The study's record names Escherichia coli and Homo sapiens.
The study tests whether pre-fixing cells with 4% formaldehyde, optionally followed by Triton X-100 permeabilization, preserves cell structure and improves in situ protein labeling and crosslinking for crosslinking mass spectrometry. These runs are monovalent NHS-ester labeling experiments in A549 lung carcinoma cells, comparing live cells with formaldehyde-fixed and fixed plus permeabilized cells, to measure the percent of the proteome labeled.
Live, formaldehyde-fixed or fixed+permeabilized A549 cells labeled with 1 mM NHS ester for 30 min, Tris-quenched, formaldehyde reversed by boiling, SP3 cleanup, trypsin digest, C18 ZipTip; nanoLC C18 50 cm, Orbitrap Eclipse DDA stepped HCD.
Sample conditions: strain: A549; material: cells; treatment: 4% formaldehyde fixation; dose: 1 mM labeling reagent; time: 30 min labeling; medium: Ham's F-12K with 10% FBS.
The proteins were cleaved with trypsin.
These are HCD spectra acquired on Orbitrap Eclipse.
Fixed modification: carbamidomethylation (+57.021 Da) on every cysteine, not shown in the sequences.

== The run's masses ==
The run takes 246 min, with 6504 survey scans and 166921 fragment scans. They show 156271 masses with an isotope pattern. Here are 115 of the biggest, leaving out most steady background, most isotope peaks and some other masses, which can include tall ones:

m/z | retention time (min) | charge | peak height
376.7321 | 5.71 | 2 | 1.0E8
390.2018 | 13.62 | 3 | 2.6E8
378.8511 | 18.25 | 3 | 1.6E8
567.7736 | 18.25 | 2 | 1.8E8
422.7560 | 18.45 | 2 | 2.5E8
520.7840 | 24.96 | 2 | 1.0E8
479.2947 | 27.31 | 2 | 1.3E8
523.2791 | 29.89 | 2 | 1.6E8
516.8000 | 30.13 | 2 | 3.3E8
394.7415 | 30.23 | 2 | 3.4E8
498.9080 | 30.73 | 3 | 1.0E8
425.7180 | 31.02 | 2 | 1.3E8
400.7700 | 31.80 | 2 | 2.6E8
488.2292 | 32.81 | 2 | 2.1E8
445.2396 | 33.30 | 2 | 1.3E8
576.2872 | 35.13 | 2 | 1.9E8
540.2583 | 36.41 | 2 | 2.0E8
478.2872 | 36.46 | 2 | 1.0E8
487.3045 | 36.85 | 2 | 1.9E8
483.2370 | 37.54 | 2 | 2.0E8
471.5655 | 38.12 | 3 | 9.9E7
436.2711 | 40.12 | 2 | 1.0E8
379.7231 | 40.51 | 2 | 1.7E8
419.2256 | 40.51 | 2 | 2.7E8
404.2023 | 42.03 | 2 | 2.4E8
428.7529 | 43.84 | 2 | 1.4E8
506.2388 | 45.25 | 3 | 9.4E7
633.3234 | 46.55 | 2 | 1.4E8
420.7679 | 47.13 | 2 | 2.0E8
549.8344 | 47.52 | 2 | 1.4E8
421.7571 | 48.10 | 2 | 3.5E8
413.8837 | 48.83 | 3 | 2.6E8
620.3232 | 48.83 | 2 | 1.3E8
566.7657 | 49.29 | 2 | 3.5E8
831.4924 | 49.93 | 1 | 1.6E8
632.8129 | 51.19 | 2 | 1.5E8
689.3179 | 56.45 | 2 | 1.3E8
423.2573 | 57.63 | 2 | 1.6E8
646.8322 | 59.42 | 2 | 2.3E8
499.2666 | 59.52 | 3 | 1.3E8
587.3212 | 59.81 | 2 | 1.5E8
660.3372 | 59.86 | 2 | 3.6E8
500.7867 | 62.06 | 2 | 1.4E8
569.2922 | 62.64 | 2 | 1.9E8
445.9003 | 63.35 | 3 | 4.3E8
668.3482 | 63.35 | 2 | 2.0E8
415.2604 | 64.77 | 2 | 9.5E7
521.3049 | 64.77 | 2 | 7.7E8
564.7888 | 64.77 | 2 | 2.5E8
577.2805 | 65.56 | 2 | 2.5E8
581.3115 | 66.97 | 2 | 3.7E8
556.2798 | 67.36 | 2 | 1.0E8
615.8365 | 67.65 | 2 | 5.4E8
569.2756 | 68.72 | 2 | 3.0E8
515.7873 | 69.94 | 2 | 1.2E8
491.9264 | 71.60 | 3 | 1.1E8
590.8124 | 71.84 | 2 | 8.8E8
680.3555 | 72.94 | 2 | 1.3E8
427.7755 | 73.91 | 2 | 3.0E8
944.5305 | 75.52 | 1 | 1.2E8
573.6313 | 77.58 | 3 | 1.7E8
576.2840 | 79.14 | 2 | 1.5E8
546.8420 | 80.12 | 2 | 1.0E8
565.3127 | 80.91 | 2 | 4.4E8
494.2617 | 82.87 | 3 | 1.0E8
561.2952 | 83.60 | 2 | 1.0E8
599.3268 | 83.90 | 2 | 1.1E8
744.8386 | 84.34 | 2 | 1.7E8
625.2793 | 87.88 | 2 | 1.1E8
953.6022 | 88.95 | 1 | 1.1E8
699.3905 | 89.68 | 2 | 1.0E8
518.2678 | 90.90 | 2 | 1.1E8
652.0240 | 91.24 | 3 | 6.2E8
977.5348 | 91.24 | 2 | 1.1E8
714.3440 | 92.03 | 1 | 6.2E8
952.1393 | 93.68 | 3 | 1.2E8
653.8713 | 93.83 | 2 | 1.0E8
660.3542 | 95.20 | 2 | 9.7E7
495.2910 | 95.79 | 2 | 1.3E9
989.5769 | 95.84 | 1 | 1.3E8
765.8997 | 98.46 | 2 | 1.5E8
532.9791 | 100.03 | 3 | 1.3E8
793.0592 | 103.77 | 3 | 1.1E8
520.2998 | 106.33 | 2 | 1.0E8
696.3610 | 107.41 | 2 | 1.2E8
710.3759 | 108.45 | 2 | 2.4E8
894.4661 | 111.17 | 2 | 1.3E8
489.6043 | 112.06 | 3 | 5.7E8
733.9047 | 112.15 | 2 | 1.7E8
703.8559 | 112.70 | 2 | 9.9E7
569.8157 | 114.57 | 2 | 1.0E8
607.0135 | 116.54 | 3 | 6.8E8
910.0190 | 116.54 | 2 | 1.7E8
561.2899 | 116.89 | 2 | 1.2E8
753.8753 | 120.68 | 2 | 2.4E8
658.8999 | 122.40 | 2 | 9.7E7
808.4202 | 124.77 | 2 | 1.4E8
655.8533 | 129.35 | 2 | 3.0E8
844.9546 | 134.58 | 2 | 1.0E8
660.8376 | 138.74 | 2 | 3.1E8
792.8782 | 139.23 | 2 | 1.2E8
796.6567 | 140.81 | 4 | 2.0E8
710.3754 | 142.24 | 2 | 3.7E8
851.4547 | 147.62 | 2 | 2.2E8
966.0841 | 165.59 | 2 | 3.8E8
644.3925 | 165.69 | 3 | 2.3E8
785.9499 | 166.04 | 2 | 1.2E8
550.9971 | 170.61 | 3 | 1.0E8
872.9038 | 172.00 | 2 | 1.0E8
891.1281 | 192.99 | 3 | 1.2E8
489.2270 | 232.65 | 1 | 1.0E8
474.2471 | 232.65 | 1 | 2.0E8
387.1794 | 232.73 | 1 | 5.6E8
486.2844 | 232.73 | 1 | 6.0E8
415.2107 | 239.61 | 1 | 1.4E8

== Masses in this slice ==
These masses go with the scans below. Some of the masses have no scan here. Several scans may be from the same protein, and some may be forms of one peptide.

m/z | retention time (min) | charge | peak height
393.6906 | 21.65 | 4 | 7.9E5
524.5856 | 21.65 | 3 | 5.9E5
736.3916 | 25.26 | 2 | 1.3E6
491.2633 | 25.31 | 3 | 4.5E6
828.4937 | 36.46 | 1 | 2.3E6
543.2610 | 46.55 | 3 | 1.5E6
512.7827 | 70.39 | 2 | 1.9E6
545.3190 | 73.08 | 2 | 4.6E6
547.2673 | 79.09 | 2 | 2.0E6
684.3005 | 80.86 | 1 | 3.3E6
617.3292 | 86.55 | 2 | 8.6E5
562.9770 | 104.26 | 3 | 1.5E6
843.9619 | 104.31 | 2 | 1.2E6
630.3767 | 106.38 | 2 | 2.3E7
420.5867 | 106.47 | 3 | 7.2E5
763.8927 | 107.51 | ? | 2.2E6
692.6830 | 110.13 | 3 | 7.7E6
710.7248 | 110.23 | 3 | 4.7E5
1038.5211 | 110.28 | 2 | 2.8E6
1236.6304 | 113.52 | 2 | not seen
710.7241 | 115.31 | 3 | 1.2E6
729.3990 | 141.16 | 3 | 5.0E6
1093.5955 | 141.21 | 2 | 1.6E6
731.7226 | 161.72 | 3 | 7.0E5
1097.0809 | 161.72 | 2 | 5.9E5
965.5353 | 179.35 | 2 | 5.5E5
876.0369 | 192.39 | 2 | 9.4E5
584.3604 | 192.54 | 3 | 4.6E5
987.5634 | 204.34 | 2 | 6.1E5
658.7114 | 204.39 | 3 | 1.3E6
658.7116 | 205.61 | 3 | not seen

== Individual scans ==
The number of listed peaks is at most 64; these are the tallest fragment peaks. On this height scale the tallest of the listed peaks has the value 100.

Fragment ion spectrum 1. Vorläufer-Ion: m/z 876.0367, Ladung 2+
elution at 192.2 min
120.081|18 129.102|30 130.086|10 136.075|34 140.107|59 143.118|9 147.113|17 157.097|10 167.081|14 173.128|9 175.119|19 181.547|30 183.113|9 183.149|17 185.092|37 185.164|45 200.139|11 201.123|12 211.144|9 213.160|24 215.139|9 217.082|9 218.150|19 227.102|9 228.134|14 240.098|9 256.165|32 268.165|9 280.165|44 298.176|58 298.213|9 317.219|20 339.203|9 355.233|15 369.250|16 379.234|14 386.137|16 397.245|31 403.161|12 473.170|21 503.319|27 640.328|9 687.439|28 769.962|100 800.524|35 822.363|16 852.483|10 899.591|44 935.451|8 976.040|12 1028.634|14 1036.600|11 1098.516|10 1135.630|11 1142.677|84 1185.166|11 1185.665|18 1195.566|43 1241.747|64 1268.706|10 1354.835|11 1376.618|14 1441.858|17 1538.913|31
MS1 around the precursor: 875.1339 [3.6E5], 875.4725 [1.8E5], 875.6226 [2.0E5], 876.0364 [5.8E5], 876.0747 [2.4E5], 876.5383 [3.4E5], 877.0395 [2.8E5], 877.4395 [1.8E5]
Match: VLPSIVNEVLK[Propionyl]SVVAK (90%)
Peak annotations: y1+ at 147.11, y2+ at 218.15, y3+ at 317.22, y5+ at 503.32, y6+ at 687.44, y7+ at 800.52, y8+ at 899.59, y9+ at 1028.63, y10+ at 1142.68, y11+ at 1241.75, y12+ at 1354.84, y13+ at 1441.86, y14+ at 1538.91, y14++ at 769.96, b2+ at 213.16, b4+ at 397.25, b8+ at 852.48, y1-H2O+ at 129.10, y1-NH3+ at 130.09, y2-H2O+ at 200.14, y2-NH3+ at 201.12, b4-H2O+ at 379.23, a2+ at 185.16, a4+ at 369.25, PS-CO internal at 157.10, PS-H2O internal at 167.08, LP-CO internal at 183.15, PS internal at 185.09, LP internal at 211.14, LPS-H2O internal at 280.17, LPS internal at 298.18, LK[Propionyl] internal at 298.21, PSIVNE internal at 640.33

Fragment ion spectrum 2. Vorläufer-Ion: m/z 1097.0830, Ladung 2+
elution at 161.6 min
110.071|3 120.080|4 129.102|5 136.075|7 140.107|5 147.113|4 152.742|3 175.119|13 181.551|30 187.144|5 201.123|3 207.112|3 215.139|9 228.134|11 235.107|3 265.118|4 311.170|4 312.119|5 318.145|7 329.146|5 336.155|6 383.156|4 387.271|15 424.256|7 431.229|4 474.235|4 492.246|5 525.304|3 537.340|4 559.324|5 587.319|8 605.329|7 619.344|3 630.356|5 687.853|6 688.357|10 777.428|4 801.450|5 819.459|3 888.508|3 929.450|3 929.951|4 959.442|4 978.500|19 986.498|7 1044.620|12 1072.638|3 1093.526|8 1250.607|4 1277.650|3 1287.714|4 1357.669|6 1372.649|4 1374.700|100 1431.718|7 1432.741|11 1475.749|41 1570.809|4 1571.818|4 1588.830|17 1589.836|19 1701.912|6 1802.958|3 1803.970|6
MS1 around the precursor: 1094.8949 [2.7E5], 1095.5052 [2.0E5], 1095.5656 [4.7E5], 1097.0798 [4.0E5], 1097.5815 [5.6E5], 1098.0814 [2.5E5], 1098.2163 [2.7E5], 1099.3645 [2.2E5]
Match: GVAYTLLTPK[Propionyl]DSNFAGDLVR (90%)
Peak annotations: y1+ at 175.12, y3+ at 387.27, y5+ at 559.32, y6+ at 630.36, y7+ at 777.43, y9+ at 978.50, y10+ at 1093.53, y11+ at 1277.65, y12+ at 1374.70, y12++ at 687.85, y13+ at 1475.75, y14+ at 1588.83, y15+ at 1701.91, y16+ at 1802.96, b3+ at 228.13, b5+ at 492.25, b6+ at 605.33, b8+ at 819.46, y12-NH3+ at 1357.67, y14-H2O+ at 1570.81, y14-NH3+ at 1571.82, b5-H2O+ at 474.24, b6-H2O+ at 587.32, b8-H2O+ at 801.45, a2+ at 129.10, TL-CO internal at 187.14, AY-CO internal at 207.11, TL internal at 215.14, AY internal at 235.11, YT internal at 265.12, AYT-H2O internal at 318.15, AYT internal at 336.16, imm(F) at 120.08, imm(Y) at 136.08, y12++ 13C at 688.36, y14+ 13C at 1589.84, y16+ 13C at 1803.97

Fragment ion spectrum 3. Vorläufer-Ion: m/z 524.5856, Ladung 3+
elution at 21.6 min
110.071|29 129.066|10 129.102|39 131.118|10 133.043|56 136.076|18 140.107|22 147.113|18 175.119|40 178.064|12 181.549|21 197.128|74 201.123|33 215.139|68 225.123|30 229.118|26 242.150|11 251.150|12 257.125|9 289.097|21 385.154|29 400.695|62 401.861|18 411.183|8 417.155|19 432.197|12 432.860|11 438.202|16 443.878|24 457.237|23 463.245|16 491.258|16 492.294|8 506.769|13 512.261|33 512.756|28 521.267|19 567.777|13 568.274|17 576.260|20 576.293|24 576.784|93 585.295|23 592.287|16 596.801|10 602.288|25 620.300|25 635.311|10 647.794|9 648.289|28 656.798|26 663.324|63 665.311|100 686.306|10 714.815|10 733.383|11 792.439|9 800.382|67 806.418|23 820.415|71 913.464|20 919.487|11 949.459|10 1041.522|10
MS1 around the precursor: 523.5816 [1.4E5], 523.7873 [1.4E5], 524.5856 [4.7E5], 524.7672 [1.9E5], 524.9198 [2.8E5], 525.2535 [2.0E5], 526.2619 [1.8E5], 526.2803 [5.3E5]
Match: ELCQQIHAECKR (99%)
Peak annotations: y1+ at 175.12, y3+ at 463.25, y4+ at 592.29, y5+ at 663.32, y6+ at 800.38, y6++ at 400.70, y7+ at 913.46, y7++ at 457.24, y8+ at 1041.52, y8++ at 521.27, y9++ at 585.30, y10++ at 665.31, y10+++ at 443.88, y8-H2O++ at 512.26, y8-NH3++ at 512.76, y9-H2O++ at 576.29, y9-NH3++ at 576.78, y10-NH3++ at 656.80, b2-H2O+ at 225.12, b3-H2O+ at 385.15, a2+ at 215.14, QI internal at 242.15, IH internal at 251.15, QQ internal at 257.13, CQ internal at 289.10, CQQ internal at 417.16, imm(H) at 110.07, imm(C(cam)) at 133.04
Another precursor seems to contribute: VESLESQTR [z=2] - b2+ at 229.12, y4+ at 491.26, y5+ at 620.30, y6+ at 733.38, y7+ at 820.42, y8+ at 949.46

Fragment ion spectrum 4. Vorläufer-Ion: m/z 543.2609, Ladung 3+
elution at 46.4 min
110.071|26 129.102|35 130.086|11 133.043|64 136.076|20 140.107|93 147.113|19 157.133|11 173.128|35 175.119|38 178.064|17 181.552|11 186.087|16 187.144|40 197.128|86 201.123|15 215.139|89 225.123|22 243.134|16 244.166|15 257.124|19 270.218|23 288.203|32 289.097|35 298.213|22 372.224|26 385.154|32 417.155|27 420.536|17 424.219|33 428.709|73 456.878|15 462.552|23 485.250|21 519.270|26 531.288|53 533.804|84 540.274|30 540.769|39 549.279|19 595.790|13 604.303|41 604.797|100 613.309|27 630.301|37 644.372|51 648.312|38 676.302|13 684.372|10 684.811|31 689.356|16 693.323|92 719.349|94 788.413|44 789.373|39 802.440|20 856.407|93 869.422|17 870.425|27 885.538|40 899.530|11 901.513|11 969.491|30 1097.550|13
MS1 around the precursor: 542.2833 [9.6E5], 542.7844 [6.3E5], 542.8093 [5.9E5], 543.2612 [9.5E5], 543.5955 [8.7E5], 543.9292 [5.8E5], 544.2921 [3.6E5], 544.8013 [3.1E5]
Relative to scan 3, the neutral mass is about 56.03 Da heavier. The peaks in common include that scan's y1+. Moved by the same mass, divided by the ion's charge: scan 3's y3+ to 519.27, y4+ to 648.31, y5+ to 719.35, y6+ to 856.41, y6++ to 428.71.
Match: ELCQQIHAECK[Propionyl]R (90%)
Peak annotations: y1+ at 175.12, y3+ at 519.27, y4+ at 648.31, y5+ at 719.35, y6+ at 856.41, y6++ at 428.71, y7+ at 969.49, y7++ at 485.25, y8+ at 1097.55, y8++ at 549.28, y9++ at 613.31, y10++ at 693.32, y10+++ at 462.55, b2+ at 243.13, y4-H2O+ at 630.30, y8-H2O++ at 540.27, y8-NH3++ at 540.77, y9-H2O++ at 604.30, y9-NH3++ at 604.80, y10-NH3++ at 684.81, b2-H2O+ at 225.12, b3-H2O+ at 385.15, a2+ at 215.14, QQ internal at 257.12, CQ internal at 289.10, CQQ internal at 417.16, imm(H) at 110.07, imm(C(cam)) at 133.04

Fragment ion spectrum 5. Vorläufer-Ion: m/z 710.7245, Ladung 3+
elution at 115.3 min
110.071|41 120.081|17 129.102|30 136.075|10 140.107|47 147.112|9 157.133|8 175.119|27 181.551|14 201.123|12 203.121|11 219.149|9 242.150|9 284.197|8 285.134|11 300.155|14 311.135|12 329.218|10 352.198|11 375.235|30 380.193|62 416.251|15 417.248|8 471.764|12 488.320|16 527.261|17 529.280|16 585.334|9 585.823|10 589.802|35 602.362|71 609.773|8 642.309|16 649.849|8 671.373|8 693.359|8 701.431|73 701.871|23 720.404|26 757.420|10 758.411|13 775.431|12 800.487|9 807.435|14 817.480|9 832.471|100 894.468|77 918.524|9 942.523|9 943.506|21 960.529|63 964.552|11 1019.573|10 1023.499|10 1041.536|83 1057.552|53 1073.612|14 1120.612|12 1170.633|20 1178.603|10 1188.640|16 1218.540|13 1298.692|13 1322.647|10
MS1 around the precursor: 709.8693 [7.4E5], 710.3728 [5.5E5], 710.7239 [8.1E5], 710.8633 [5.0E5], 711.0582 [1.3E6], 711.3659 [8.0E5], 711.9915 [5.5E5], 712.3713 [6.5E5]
Match: KISSPTGSK[Propionyl]DLQMVNISLR (90%)
Peak annotations: y1+ at 175.12, y3+ at 375.24, y4+ at 488.32, y5+ at 602.36, y6+ at 701.43, y7+ at 832.47, y8+ at 960.53, y9+ at 1073.61, y10+ at 1188.64, b3+ at 329.22, b4+ at 416.25, b7+ at 671.37, b8+ at 758.41, b9+ at 942.52, b9++ at 471.76, b10+ at 1057.55, b10++ at 529.28, b11+ at 1170.63, b11++ at 585.82, b12+ at 1298.69, b12++ at 649.85, y5-NH3+ at 585.33, y8-NH3+ at 943.51, IS internal at 201.12, LQ internal at 242.15, K[Propionyl]D internal at 300.16, PTGSK[Propionyl]D internal at 642.31

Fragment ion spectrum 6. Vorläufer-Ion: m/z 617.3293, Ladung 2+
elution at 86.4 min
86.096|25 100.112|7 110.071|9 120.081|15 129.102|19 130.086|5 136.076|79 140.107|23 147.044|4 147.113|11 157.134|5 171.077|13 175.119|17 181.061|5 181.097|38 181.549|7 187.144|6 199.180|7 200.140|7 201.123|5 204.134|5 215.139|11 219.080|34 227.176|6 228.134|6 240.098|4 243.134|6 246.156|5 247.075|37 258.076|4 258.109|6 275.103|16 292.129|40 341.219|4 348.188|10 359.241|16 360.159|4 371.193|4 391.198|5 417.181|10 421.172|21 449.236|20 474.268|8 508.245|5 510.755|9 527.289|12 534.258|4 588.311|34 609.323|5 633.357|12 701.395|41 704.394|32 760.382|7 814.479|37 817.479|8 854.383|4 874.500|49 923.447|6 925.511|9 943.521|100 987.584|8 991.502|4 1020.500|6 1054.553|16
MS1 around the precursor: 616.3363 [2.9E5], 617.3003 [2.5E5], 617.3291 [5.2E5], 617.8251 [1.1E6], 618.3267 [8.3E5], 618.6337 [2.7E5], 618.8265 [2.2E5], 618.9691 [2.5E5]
Match: DMIGIAK[Propionyl]TGSGK (90%)
Peak annotations: y1+ at 147.11, y2+ at 204.13, y4+ at 348.19, y5+ at 449.24, y6+ at 633.36, y7+ at 704.39, y8+ at 817.48, y9+ at 874.50, y10+ at 987.58, b2+ at 247.08, b3+ at 360.16, b4+ at 417.18, y1-H2O+ at 129.10, y1-NH3+ at 130.09, a2+ at 219.08, imm(L/I) at 86.10

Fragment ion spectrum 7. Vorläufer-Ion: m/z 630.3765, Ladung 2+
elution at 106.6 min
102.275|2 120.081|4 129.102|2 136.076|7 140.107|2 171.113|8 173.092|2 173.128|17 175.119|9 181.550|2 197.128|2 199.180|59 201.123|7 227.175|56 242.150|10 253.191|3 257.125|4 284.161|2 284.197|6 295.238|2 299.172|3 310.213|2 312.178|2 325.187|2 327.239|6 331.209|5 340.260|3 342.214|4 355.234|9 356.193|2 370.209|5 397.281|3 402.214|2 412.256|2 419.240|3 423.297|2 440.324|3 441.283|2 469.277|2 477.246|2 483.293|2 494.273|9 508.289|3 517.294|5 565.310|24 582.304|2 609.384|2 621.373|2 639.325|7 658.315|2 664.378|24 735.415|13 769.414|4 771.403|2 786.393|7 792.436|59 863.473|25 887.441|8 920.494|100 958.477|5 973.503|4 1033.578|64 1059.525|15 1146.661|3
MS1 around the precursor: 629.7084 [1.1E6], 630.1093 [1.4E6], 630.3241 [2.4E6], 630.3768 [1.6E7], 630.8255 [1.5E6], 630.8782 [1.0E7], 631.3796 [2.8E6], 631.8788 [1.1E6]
Match: LLLGAGAVAYGVR (99%)
Peak annotations: y1+ at 175.12, y3+ at 331.21, y4+ at 494.27, y5+ at 565.31, y6+ at 664.38, y7+ at 735.42, y8+ at 792.44, y9+ at 863.47, y10+ at 920.49, y11+ at 1033.58, y11++ at 517.29, y12+ at 1146.66, b2+ at 227.18, b3+ at 340.26, b4+ at 397.28, y4-NH3+ at 477.25, a2+ at 199.18, parent-H2O++ at 621.37, LG internal at 171.11, LGA internal at 242.15, GAGA internal at 257.13, LLG internal at 284.20, LGAG internal at 299.17, LLGA internal at 355.23, imm(Y) at 136.08
Another precursor seems to contribute: TVTATFGYPFR [z=2] - b2+ at 201.12, y3+ at 419.24, y4+ at 582.30, y5+ at 639.33, y6+ at 786.39, y7+ at 887.44, y8+ at 958.48, y9+ at 1059.53

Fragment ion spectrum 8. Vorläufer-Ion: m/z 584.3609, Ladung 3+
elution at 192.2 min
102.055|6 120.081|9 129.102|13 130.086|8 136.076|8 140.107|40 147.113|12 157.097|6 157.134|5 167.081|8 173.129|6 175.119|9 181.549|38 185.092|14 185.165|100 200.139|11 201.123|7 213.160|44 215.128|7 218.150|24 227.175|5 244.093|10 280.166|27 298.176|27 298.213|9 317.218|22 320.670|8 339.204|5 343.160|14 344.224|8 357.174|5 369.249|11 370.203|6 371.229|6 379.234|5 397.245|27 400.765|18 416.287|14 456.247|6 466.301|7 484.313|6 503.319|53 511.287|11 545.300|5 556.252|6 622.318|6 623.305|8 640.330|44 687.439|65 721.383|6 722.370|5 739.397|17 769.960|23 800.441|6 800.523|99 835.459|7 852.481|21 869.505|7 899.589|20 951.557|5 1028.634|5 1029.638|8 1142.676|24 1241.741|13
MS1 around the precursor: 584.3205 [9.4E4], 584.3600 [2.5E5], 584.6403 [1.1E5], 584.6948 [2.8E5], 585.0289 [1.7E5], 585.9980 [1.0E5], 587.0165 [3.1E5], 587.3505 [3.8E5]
The same neutral mass as scan 1, in a different charge state and at about the same time. Shared peaks include scan 1's y5+, y6+, y7+, y8+, y9+, y10+, y11+ and y14++.
Match: VLPSIVNEVLK[Propionyl]SVVAK (90%)
Peak annotations: y1+ at 147.11, y2+ at 218.15, y3+ at 317.22, y4+ at 416.29, y5+ at 503.32, y6+ at 687.44, y6++ at 344.22, y7+ at 800.52, y7++ at 400.77, y8+ at 899.59, y9+ at 1028.63, y10+ at 1142.68, y11+ at 1241.74, y14++ at 769.96, b2+ at 213.16, b4+ at 397.25, b8+ at 852.48, b9+ at 951.56, y1-H2O+ at 129.10, y1-NH3+ at 130.09, y2-H2O+ at 200.14, y2-NH3+ at 201.12, b4-H2O+ at 379.23, b8-NH3+ at 835.46, a2+ at 185.17, a4+ at 369.25, PS-CO internal at 157.10, PS-H2O internal at 167.08, PS internal at 185.09, NE internal at 244.09, LPS-H2O internal at 280.17, LPS internal at 298.18, LK[Propionyl] internal at 298.21, VNE internal at 343.16, K[Propionyl]SV internal at 371.23, IVNE internal at 456.25, VLK[Propionyl]S internal at 484.31, PSIVN internal at 511.29, PSIVNE internal at 640.33, imm(E) at 102.06

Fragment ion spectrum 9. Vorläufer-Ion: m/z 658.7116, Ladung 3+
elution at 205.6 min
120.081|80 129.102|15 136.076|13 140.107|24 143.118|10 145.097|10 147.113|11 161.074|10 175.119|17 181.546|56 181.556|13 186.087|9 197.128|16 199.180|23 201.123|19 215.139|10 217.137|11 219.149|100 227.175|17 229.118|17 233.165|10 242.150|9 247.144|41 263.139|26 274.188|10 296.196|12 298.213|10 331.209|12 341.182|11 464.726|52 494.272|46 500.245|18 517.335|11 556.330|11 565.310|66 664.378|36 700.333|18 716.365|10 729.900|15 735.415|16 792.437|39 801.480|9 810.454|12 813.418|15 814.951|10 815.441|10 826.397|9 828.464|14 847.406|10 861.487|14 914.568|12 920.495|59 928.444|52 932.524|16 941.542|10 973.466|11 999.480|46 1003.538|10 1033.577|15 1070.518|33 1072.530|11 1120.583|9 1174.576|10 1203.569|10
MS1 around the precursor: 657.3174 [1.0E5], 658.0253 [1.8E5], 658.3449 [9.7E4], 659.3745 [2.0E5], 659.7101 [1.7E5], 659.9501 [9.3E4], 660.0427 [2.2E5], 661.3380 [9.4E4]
Against scan 7, the neutral mass is about 714.37 Da heavier. Recurring here: that scan's y3+, y4+, y5+, y6+, y7+, y8+, y10+ and y11+. Moved by the same mass: that scan's b2+ to 941.54 (b9+ here).
Match: GMGTALK[Propionyl]LLLGAGAVAYGVR (75%)
Peak annotations: y1+ at 175.12, y2+ at 274.19, y3+ at 331.21, y4+ at 494.27, y5+ at 565.31, y6+ at 664.38, y7+ at 735.42, y8+ at 792.44, y10+ at 920.50, y11+ at 1033.58, b8+ at 828.46, b9+ at 941.54, b11++ at 556.33, b8-H2O+ at 810.45, a2+ at 161.07, GAG internal at 186.09, LGA internal at 242.15, imm(Y) at 136.08

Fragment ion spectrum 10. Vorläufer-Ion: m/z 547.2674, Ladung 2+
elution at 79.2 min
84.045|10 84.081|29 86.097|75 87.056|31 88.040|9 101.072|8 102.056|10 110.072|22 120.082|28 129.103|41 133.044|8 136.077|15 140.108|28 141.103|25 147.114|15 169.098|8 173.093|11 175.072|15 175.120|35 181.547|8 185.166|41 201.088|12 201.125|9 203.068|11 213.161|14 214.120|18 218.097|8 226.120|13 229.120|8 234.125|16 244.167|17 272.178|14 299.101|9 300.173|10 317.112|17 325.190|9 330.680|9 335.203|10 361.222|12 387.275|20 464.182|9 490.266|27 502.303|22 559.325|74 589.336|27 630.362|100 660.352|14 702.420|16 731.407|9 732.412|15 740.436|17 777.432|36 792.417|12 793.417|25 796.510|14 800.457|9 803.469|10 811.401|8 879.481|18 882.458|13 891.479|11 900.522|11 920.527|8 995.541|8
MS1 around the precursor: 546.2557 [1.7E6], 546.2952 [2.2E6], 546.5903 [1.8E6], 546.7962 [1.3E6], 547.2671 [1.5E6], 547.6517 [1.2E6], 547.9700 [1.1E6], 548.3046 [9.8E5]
Relative to scan 2, this peptide measures about 1099.63 Da lighter. Recurring here: that scan's y1+, y3+, y5+, y6+ and y7+.
Match: DSNFAGDLVR (99%)
Peak annotations: y1+ at 175.12, y3+ at 387.28, y4+ at 502.30, y5+ at 559.33, y6+ at 630.36, y7+ at 777.43, y8+ at 891.48, b2+ at 203.07, b3+ at 317.11, b4+ at 464.18, b3-H2O+ at 299.10, a1+ at 88.04, a2+ at 175.07, imm(L/I) at 86.10, imm(N) at 87.06, imm(F) at 120.08
Another precursor seems to contribute: KVPQVSTPTLVEVSR [z=3] - y3+ at 361.22, y4+ at 490.27, y5+ at 589.34, y6+ at 702.42, b7+ at 740.44, y7+ at 803.47, y8+ at 900.52

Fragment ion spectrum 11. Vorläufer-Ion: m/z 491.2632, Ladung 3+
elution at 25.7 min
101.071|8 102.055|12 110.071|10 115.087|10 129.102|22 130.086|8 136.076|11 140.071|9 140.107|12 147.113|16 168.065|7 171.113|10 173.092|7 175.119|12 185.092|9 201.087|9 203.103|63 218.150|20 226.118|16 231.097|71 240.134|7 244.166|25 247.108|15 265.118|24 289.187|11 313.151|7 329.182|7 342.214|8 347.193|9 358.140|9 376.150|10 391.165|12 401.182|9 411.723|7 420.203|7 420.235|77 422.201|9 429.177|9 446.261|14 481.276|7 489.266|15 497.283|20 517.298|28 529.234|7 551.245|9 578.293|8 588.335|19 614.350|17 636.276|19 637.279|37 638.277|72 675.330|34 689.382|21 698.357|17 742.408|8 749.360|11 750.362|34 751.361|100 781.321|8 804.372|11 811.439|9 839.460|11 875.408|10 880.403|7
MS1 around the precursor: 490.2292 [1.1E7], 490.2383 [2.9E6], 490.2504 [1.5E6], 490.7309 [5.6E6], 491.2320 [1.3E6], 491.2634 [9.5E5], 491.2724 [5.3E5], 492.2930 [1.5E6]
Match: QKIVQAEGEAEAAK (90%)
Peak annotations: y1+ at 147.11, y2+ at 218.15, y3+ at 289.19, y5+ at 489.27, y7+ at 675.33, y8+ at 804.37, y9+ at 875.41, y1-H2O+ at 129.10, y1-NH3+ at 130.09, b2-NH3+ at 240.13, a1+ at 101.07, imm(E) at 102.06

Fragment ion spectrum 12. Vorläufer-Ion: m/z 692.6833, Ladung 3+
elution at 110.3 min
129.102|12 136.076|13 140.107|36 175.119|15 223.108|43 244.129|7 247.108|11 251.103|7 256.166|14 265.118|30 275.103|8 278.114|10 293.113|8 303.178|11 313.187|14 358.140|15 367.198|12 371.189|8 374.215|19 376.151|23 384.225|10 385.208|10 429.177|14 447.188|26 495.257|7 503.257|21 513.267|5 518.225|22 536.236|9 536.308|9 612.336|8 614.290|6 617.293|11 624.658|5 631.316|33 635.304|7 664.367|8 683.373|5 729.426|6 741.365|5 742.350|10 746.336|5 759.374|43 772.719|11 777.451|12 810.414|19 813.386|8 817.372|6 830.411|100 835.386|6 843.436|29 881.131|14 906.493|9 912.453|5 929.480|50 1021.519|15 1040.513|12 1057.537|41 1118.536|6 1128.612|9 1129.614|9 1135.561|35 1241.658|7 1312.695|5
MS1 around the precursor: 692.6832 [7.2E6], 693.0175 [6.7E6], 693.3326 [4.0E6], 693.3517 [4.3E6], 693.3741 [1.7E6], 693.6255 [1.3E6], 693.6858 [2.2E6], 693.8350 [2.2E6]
Match: EYTAAVEAK[Propionyl]QVAQQEAQR (90%)
Peak annotations: y1+ at 175.12, y2+ at 303.18, y3+ at 374.22, y4+ at 503.26, y5+ at 631.32, y6+ at 759.37, y7+ at 830.41, y8+ at 929.48, y9+ at 1057.54, y10+ at 1241.66, y11+ at 1312.70, b2+ at 293.11, b5+ at 536.24, b6+ at 635.30, b8+ at 835.39, y5-NH3+ at 614.29, y6-H2O+ at 741.37, y6-NH3+ at 742.35, y6-H2O++ at 371.19, y7-NH3+ at 813.39, y8-NH3+ at 912.45, y9-NH3+ at 1040.51, b2-H2O+ at 275.10, b3-H2O+ at 376.15, b4-H2O+ at 447.19, b5-H2O+ at 518.23, b6-H2O+ at 617.29, b7-H2O+ at 746.34, b8-H2O+ at 817.37, a2+ at 265.12, TAA internal at 244.13, AK[Propionyl] internal at 256.17, K[Propionyl]Q internal at 313.19, EAK[Propionyl]-H2O internal at 367.20, AK[Propionyl]Q internal at 384.23, EAK[Propionyl] internal at 385.21, EAK[Propionyl]Q internal at 513.27, imm(Y) at 136.08

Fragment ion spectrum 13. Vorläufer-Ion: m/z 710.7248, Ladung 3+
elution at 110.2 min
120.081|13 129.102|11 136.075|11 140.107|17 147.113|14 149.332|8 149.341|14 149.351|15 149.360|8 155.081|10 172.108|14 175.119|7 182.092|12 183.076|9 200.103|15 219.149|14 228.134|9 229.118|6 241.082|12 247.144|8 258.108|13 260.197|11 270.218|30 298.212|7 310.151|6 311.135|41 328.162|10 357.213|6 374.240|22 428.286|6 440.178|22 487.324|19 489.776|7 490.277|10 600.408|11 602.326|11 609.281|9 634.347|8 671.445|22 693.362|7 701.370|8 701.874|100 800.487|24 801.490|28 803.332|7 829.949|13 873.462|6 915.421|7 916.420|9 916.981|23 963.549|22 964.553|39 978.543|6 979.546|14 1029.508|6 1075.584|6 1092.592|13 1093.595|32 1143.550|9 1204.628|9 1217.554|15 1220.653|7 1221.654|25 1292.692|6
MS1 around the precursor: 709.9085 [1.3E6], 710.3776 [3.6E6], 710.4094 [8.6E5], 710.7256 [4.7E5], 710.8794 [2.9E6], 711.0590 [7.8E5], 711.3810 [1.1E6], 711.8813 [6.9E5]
Match: K[Propionyl]ISSPTGSKDLQMVNISLR (40%)
Peak annotations: y1+ at 175.12, y15++ at 829.95, y16++ at 873.46, y17++ at 916.98, b2+ at 298.21, a2+ at 270.22

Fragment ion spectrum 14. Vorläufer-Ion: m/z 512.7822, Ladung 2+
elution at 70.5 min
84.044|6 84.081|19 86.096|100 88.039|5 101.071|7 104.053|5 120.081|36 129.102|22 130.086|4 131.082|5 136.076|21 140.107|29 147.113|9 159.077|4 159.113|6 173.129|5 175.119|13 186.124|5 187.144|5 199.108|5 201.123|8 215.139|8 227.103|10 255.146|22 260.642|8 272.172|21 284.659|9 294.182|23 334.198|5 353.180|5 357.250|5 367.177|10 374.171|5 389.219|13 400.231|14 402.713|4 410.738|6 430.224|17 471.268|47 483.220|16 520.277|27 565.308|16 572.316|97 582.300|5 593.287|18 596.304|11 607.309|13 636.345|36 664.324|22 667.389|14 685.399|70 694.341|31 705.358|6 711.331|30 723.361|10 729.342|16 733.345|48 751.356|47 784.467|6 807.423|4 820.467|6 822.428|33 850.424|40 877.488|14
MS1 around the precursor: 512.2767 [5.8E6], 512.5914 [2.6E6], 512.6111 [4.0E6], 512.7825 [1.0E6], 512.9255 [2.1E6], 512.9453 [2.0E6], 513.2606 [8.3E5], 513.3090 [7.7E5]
Match: FGK[Propionyl]AYNLR (75%)
Peak annotations: y1+ at 175.12, y4+ at 565.31, y5+ at 636.35, y6+ at 820.47, y6++ at 410.74, y7+ at 877.49, b3+ at 389.22, imm(L/I) at 86.10, imm(F) at 120.08, imm(Y) at 136.08

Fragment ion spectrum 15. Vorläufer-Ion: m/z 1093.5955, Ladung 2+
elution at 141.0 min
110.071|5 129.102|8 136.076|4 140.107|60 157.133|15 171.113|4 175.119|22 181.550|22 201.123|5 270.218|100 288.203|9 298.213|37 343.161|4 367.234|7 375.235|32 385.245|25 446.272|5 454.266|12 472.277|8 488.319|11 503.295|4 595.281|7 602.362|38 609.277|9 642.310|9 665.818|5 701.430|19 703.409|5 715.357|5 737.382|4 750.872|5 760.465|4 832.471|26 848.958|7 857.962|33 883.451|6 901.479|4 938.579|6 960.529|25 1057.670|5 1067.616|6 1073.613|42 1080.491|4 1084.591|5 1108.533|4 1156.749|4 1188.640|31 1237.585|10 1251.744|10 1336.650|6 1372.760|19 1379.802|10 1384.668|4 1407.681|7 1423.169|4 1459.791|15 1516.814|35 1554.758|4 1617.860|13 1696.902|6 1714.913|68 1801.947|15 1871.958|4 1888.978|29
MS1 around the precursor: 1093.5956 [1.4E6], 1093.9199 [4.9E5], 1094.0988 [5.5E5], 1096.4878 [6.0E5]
Against scan 5, this peptide measures about 56.02 Da heavier. Shared peaks include that scan's y3+, y4+, y5+, y6+, y7+, y8+, y9+ and y10+. Moved by the same mass: scan 5's b3+ to 385.25, b4+ to 472.28.
Match: K[Propionyl]ISSPTGSK[Propionyl]DLQMVNISLR (90%)
Peak annotations: y1+ at 175.12, y2+ at 288.20, y3+ at 375.24, y4+ at 488.32, y5+ at 602.36, y6+ at 701.43, y7+ at 832.47, y8+ at 960.53, y9+ at 1073.61, y10+ at 1188.64, y11+ at 1372.76, y12+ at 1459.79, y13+ at 1516.81, y14+ at 1617.86, y15+ at 1714.91, y15++ at 857.96, y16+ at 1801.95, y16++ at 901.48, y17+ at 1888.98, b2+ at 298.21, b3+ at 385.25, b4+ at 472.28, y15-H2O+ at 1696.90, y15-H2O++ at 848.96, y17-NH3+ at 1871.96, b3-H2O+ at 367.23, b4-H2O+ at 454.27, a1+ at 157.13, a2+ at 270.22, parent-H2O++ at 1084.59, IS internal at 201.12, SPTG internal at 343.16, PTGSK[Propionyl]D internal at 642.31

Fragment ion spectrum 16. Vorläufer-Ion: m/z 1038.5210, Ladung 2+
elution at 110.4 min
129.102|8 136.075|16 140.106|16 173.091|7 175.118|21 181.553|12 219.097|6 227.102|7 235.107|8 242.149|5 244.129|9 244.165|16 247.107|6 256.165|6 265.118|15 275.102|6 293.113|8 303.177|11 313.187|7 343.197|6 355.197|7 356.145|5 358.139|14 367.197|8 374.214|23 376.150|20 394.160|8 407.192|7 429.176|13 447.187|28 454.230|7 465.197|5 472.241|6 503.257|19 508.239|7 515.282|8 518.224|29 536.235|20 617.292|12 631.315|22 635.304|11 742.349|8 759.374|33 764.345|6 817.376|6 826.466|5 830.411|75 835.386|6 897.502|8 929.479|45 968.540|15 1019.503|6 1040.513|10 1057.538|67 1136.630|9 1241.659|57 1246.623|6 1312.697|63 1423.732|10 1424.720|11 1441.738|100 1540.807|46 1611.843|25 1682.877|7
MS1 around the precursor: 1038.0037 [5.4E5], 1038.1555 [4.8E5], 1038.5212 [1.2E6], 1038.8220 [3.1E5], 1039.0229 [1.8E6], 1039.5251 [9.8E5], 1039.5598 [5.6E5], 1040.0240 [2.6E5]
Same neutral mass as scan 12, in a different charge state and at about the same time. Recurring here: that scan's y4+, y5+, y6+, y7+, y8+, y9+, y10+ and y11+.
Match: EYTAAVEAK[Propionyl]QVAQQEAQR (90%)
Peak annotations: y1+ at 175.12, y2+ at 303.18, y3+ at 374.21, y4+ at 503.26, y5+ at 631.32, y6+ at 759.37, y7+ at 830.41, y8+ at 929.48, y9+ at 1057.54, y10+ at 1241.66, y11+ at 1312.70, y12+ at 1441.74, y13+ at 1540.81, y14+ at 1611.84, y15+ at 1682.88, b2+ at 293.11, b3+ at 394.16, b4+ at 465.20, b5+ at 536.24, b6+ at 635.30, b7+ at 764.35, b8+ at 835.39, b9+ at 1019.50, b11+ at 1246.62, y6-NH3+ at 742.35, y9-NH3+ at 1040.51, y12-H2O+ at 1423.73, y12-NH3+ at 1424.72, b2-H2O+ at 275.10, b3-H2O+ at 376.15, b4-H2O+ at 447.19, b5-H2O+ at 518.22, b6-H2O+ at 617.29, b8-H2O+ at 817.38, a2+ at 265.12, a5+ at 508.24, TA internal at 173.09, AAV internal at 242.15, TAA internal at 244.13, AK[Propionyl] internal at 256.17, K[Propionyl]Q internal at 313.19, TAAV internal at 343.20, YTAA internal at 407.19, imm(Y) at 136.08

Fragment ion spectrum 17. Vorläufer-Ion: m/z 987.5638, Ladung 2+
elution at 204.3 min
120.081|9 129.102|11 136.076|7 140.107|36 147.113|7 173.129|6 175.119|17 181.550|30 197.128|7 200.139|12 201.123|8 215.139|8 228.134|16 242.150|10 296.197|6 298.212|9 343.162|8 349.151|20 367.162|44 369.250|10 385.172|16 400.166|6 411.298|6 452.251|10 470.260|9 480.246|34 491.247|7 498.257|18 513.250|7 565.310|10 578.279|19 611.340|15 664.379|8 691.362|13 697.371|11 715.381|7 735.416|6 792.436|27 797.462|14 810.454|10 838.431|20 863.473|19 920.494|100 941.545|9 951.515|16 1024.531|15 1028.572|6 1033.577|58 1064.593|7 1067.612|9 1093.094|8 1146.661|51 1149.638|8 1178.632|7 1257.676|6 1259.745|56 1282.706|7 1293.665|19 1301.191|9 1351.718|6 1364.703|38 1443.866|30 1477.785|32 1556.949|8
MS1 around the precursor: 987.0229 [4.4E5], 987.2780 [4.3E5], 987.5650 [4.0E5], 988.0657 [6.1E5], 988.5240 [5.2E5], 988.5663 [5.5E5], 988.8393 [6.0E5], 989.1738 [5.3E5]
Against scan 7, the neutral mass is about 714.37 Da heavier. Recurring here: scan 7's y5+, y6+, y7+, y8+, y9+, y10+, y11+ and y12+. Moved by the same mass: scan 7's b2+ to 941.55 (b9+ here).
Match: GMGTALK[Propionyl]LLLGAGAVAYGVR (90%)
Peak annotations: y1+ at 175.12, y5+ at 565.31, y6+ at 664.38, y7+ at 735.42, y8+ at 792.44, y9+ at 863.47, y10+ at 920.49, y11+ at 1033.58, y12+ at 1146.66, y13+ at 1259.75, y14+ at 1443.87, y15+ at 1556.95, b7+ at 715.38, b9+ at 941.55, b5-H2O+ at 400.17, b6-H2O+ at 513.25, b7-H2O+ at 697.37, b8-H2O+ at 810.45, GAV internal at 228.13, LGA internal at 242.15, LK[Propionyl] internal at 298.21, ALK[Propionyl] internal at 369.25, LK[Propionyl]L internal at 411.30, imm(Y) at 136.08

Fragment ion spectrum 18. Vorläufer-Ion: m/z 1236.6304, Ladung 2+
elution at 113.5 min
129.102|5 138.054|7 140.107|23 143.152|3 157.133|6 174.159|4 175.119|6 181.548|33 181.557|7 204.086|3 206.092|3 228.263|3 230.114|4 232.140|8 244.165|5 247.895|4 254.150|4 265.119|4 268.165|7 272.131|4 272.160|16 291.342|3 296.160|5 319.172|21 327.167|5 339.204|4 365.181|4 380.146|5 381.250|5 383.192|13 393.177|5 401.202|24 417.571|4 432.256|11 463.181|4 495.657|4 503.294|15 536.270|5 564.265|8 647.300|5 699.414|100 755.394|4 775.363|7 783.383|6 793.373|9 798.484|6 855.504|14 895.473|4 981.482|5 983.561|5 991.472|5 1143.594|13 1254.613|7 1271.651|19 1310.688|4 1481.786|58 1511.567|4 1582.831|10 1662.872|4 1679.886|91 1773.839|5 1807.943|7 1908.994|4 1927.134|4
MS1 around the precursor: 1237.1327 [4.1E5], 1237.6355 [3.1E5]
Match: K[Propionyl]SEYTQPTPIQCQGVPVALSGR (85%); [Propionyl]-KSEYTQPTPIQCQGVPVALSGR (5%)
The site of the modification is ambiguous.
Peak annotations under the best match: y1+ at 175.12, y2+ at 232.14, y3+ at 319.17, y4+ at 432.26, y5+ at 503.29, y7+ at 699.41, y8+ at 798.48, y9+ at 855.50, y10+ at 983.56, y11+ at 1143.59, y12+ at 1271.65, y14+ at 1481.79, y15+ at 1582.83, y16+ at 1679.89, y17+ at 1807.94, y18+ at 1908.99, b2+ at 272.16, b3+ at 401.20, b4+ at 564.27, b6+ at 793.37, b8+ at 991.47, b15+ at 1773.84, y16-NH3+ at 1662.87, y17-H2O++ at 895.47, b2-H2O+ at 254.15, b3-H2O+ at 383.19, b5-H2O+ at 647.30, b6-H2O+ at 775.36, a1+ at 157.13, a2+ at 244.17, a4+ at 536.27, TQ internal at 230.11, YT internal at 265.12, PVA internal at 268.17, PTP internal at 296.16, TQP internal at 327.17, PIQ internal at 339.20, SEY internal at 380.15, PVAL internal at 381.25, YTQ internal at 393.18

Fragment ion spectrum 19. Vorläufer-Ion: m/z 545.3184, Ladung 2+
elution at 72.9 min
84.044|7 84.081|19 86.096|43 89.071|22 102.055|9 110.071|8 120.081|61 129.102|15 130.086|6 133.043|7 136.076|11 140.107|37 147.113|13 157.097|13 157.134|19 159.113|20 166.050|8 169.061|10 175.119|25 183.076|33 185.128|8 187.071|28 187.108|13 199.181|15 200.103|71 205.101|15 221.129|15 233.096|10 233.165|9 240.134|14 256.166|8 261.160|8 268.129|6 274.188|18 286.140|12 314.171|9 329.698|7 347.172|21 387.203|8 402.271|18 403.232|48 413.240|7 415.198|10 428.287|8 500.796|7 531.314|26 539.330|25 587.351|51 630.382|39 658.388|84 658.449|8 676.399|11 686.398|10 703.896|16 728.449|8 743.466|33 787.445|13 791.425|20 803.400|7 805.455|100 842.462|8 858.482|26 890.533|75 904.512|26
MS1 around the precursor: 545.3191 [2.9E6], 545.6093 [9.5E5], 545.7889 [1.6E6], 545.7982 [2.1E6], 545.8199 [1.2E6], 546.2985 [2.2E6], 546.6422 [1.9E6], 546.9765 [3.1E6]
Match: AQFLVEK[Propionyl]AK (90%)
Peak annotations: y1+ at 147.11, y3+ at 402.27, y4+ at 531.31, y5+ at 630.38, y6+ at 743.47, y7+ at 890.53, b2+ at 200.10, b3+ at 347.17, y1-H2O+ at 129.10, y1-NH3+ at 130.09, y8-H2O++ at 500.80, b2-NH3+ at 183.08, VEK[Propionyl] internal at 413.24, imm(E-H2O) at 84.04, imm(K-NH3) at 84.08, imm(L/I) at 86.10, imm(E) at 102.06, imm(F) at 120.08

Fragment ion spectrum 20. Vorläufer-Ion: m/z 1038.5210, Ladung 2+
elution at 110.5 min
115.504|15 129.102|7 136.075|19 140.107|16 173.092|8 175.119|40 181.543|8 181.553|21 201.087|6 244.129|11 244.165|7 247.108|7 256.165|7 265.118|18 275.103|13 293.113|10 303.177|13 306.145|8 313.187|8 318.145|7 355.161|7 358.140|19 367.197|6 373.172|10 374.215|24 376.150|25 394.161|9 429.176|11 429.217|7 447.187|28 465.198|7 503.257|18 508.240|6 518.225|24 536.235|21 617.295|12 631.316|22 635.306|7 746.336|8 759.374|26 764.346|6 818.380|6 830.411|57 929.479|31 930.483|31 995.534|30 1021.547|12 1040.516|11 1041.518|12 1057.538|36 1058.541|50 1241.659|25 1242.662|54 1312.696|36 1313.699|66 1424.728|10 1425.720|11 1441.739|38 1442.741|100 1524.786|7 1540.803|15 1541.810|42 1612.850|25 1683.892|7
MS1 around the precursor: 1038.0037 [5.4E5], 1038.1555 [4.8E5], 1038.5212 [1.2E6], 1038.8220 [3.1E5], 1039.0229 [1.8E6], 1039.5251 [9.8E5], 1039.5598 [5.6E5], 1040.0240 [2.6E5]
The same precursor as scan 16 and at about the same time. Recurring here: that scan's y6+, y7+, y8+, y9+, y10+, y11+, y12+ and y13+.
Match: EYTAAVEAK[Propionyl]QVAQQEAQR (90%)
Peak annotations: y1+ at 175.12, y2+ at 303.18, y3+ at 374.22, y4+ at 503.26, y5+ at 631.32, y6+ at 759.37, y7+ at 830.41, y8+ at 929.48, y9+ at 1057.54, y10+ at 1241.66, y11+ at 1312.70, y12+ at 1441.74, y13+ at 1540.80, b2+ at 293.11, b3+ at 394.16, b4+ at 465.20, b5+ at 536.24, b6+ at 635.31, b7+ at 764.35, y9-NH3+ at 1040.52, b2-H2O+ at 275.10, b3-H2O+ at 376.15, b4-H2O+ at 447.19, b5-H2O+ at 518.23, b6-H2O+ at 617.30, b7-H2O+ at 746.34, a2+ at 265.12, a5+ at 508.24, TA internal at 173.09, EA internal at 201.09, TAA internal at 244.13, AK[Propionyl] internal at 256.17, K[Propionyl]Q internal at 313.19, imm(Y) at 136.08, y8+ 13C at 930.48, y9-NH3+ 13C at 1041.52

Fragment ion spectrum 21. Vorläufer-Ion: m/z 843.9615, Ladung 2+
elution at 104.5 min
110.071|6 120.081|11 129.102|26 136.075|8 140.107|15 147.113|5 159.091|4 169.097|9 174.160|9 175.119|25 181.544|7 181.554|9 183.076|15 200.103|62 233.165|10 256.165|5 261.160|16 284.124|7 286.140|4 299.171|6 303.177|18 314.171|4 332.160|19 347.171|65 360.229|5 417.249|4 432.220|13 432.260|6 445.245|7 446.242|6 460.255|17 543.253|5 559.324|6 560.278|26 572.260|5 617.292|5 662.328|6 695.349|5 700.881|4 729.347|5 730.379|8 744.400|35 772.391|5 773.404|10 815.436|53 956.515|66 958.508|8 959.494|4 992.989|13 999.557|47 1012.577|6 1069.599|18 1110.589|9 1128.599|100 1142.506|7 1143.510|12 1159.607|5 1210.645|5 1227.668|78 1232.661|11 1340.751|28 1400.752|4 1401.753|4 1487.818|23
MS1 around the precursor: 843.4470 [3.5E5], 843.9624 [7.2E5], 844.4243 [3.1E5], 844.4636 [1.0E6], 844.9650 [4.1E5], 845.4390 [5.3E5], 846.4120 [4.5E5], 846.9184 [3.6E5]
Relative to scan 19, the neutral mass is about 597.29 Da heavier. Shared peaks include that scan's b2+ and b3+. Moved by the same mass: that scan's y1+ to 744.40 (y5+ here), y3+ to 999.56 (y7+ here), y4+ to 1128.60 (y8+ here), y5+ to 1227.67 (y9+ here), y6+ to 1340.75 (y10+ here).
Match: AQFLVEK[Propionyl]AK[Propionyl]QEQR (90%)
Peak annotations: y1+ at 175.12, y2+ at 303.18, y3+ at 432.22, y4+ at 560.28, y5+ at 744.40, y6+ at 815.44, y7+ at 999.56, y8+ at 1128.60, y9+ at 1227.67, y10+ at 1340.75, y11+ at 1487.82, b2+ at 200.10, b3+ at 347.17, b4+ at 460.26, b5+ at 559.32, y4-NH3+ at 543.25, y8-H2O+ at 1110.59, y9-NH3+ at 1210.65, b2-NH3+ at 183.08, a4+ at 432.26, FL-CO internal at 233.17, K[Propionyl]A internal at 256.17, FL internal at 261.16, EK[Propionyl] internal at 314.17, FLV internal at 360.23, imm(F) at 120.08

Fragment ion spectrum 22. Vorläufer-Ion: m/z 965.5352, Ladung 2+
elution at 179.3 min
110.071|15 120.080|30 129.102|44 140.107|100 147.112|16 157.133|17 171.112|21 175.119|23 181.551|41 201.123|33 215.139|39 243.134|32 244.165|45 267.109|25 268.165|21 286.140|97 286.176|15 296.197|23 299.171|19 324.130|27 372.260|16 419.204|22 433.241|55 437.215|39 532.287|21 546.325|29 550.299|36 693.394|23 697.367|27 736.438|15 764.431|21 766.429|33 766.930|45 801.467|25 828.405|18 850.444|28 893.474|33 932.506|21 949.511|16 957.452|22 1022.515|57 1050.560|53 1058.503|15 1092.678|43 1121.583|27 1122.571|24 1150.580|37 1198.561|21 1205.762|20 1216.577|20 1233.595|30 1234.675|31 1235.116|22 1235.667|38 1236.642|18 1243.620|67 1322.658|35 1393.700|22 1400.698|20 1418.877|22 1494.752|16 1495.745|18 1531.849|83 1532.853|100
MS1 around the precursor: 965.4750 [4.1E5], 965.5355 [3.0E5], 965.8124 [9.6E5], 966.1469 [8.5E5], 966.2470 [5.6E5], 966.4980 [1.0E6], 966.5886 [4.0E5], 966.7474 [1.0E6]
Match: GLDIPSIK[Propionyl]TVINYDVAR (90%)
Peak annotations: y1+ at 175.12, y7+ at 850.44, y8+ at 949.51, y9+ at 1050.56, y10+ at 1234.68, y13+ at 1531.85, y13++ at 766.43, b2+ at 171.11, b3+ at 286.14, y13++ 13C at 766.93, y13+ 13C at 1532.85

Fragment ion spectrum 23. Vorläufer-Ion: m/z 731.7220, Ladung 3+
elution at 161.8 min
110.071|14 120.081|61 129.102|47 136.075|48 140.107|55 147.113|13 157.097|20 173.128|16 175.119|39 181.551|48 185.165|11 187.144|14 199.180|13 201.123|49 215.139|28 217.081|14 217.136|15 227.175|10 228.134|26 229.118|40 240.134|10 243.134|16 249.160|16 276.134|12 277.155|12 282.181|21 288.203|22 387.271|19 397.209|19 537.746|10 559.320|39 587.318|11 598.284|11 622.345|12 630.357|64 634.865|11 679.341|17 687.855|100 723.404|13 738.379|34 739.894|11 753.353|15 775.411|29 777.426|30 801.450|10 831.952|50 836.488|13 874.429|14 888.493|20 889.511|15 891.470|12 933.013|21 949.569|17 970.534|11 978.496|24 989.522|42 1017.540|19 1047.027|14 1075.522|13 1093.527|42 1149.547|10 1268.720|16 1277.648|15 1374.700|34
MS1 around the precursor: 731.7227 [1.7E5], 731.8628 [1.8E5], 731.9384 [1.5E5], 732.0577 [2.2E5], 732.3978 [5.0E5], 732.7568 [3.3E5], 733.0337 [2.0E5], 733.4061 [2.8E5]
The same neutral mass as scan 2, in a different charge state and at about the same time. The peaks in common include scan 2's y5+, y6+, y7+, y9+, y10+, y11+, y12+ and y12++.
Match: GVAYTLLTPK[Propionyl]DSNFAGDLVR (90%)
Peak annotations: y1+ at 175.12, y3+ at 387.27, y5+ at 559.32, y6+ at 630.36, y7+ at 777.43, y8+ at 891.47, y9+ at 978.50, y10+ at 1093.53, y11+ at 1277.65, y12+ at 1374.70, y12++ at 687.86, y13++ at 738.38, b2+ at 157.10, b3+ at 228.13, y10-H2O+ at 1075.52, y12-NH3++ at 679.34, b6-H2O+ at 587.32, b8-H2O+ at 801.45, a2+ at 129.10, TL-CO internal at 187.14, LL-CO internal at 199.18, DL-CO internal at 201.12, TL internal at 215.14, LL internal at 227.18, DL internal at 229.12, FAG internal at 276.13, PK[Propionyl] internal at 282.18, PK[Propionyl]D internal at 397.21, PK[Propionyl]DSN internal at 598.28, imm(F) at 120.08, imm(Y) at 136.08

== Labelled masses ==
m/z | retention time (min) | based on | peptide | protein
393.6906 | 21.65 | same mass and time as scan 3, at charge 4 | ELCQQIHAECKR | DDX42
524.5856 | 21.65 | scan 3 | ELCQQIHAECKR | DDX42
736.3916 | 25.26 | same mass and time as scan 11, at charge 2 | QKIVQAEGEAEAAK | PHB2
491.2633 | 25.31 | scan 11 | QKIVQAEGEAEAAK | PHB2
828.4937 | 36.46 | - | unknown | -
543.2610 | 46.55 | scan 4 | ELCQQIHAECK[Propionyl]R | DDX42
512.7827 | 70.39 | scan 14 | FGK[Propionyl]AYNLR (uncertain) | DDX42, if the peptide is right
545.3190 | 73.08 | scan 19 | AQFLVEK[Propionyl]AK | PHB2
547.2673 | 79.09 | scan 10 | DSNFAGDLVR | DDX42
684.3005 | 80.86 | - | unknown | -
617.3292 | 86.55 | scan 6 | DMIGIAK[Propionyl]TGSGK | DDX42
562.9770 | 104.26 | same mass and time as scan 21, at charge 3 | AQFLVEK[Propionyl]AK[Propionyl]QEQR | PHB2
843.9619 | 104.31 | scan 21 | AQFLVEK[Propionyl]AK[Propionyl]QEQR | PHB2
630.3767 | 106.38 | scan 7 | LLLGAGAVAYGVR | PHB2
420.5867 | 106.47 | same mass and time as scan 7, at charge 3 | LLLGAGAVAYGVR | PHB2
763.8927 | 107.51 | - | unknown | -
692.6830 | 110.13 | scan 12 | EYTAAVEAK[Propionyl]QVAQQEAQR | PHB2
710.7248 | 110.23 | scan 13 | K[Propionyl]ISSPTGSKDLQMVNISLR (only a guess) | PHB2, if the peptide is right
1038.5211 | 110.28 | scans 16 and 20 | EYTAAVEAK[Propionyl]QVAQQEAQR | PHB2
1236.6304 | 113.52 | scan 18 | K[Propionyl]SEYTQPTPIQCQGVPVALSGR (site uncertain) | DDX42
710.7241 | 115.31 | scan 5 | KISSPTGSK[Propionyl]DLQMVNISLR | PHB2
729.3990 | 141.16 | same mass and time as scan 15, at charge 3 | K[Propionyl]ISSPTGSK[Propionyl]DLQMVNISLR | PHB2
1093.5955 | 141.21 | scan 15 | K[Propionyl]ISSPTGSK[Propionyl]DLQMVNISLR | PHB2
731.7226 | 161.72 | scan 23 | GVAYTLLTPK[Propionyl]DSNFAGDLVR | DDX42
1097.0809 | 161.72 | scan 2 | GVAYTLLTPK[Propionyl]DSNFAGDLVR | DDX42
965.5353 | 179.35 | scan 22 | GLDIPSIK[Propionyl]TVINYDVAR | DDX42
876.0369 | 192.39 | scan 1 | VLPSIVNEVLK[Propionyl]SVVAK | PHB2
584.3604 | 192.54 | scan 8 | VLPSIVNEVLK[Propionyl]SVVAK | PHB2
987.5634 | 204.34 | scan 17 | GMGTALK[Propionyl]LLLGAGAVAYGVR | PHB2
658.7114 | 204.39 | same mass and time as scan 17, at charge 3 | GMGTALK[Propionyl]LLLGAGAVAYGVR | PHB2
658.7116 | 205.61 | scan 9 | GMGTALK[Propionyl]LLLGAGAVAYGVR (uncertain) | PHB2, if the peptide is right

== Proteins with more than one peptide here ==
- Scans 1, 5, 7, 8, 11, 12, 15, 16, 17, 19, 20 and 21: 8 peptides of Prohibitin-2 (PHB2, Q99623). These scans cover residues 18-37, 89-107, 132-147 and 192-236 of its 299 residues. Scans 9 and 13 may belong here too.
- Scans 2, 3, 4, 6, 10, 18, 22 and 23: 6 peptides of ATP-dependent RNA helicase DDX42 (DDX42, Q86XP3). These scans cover residues 270-303, 337-348, 561-577 and 596-615 of its 938 residues. Scan 14 may belong here too.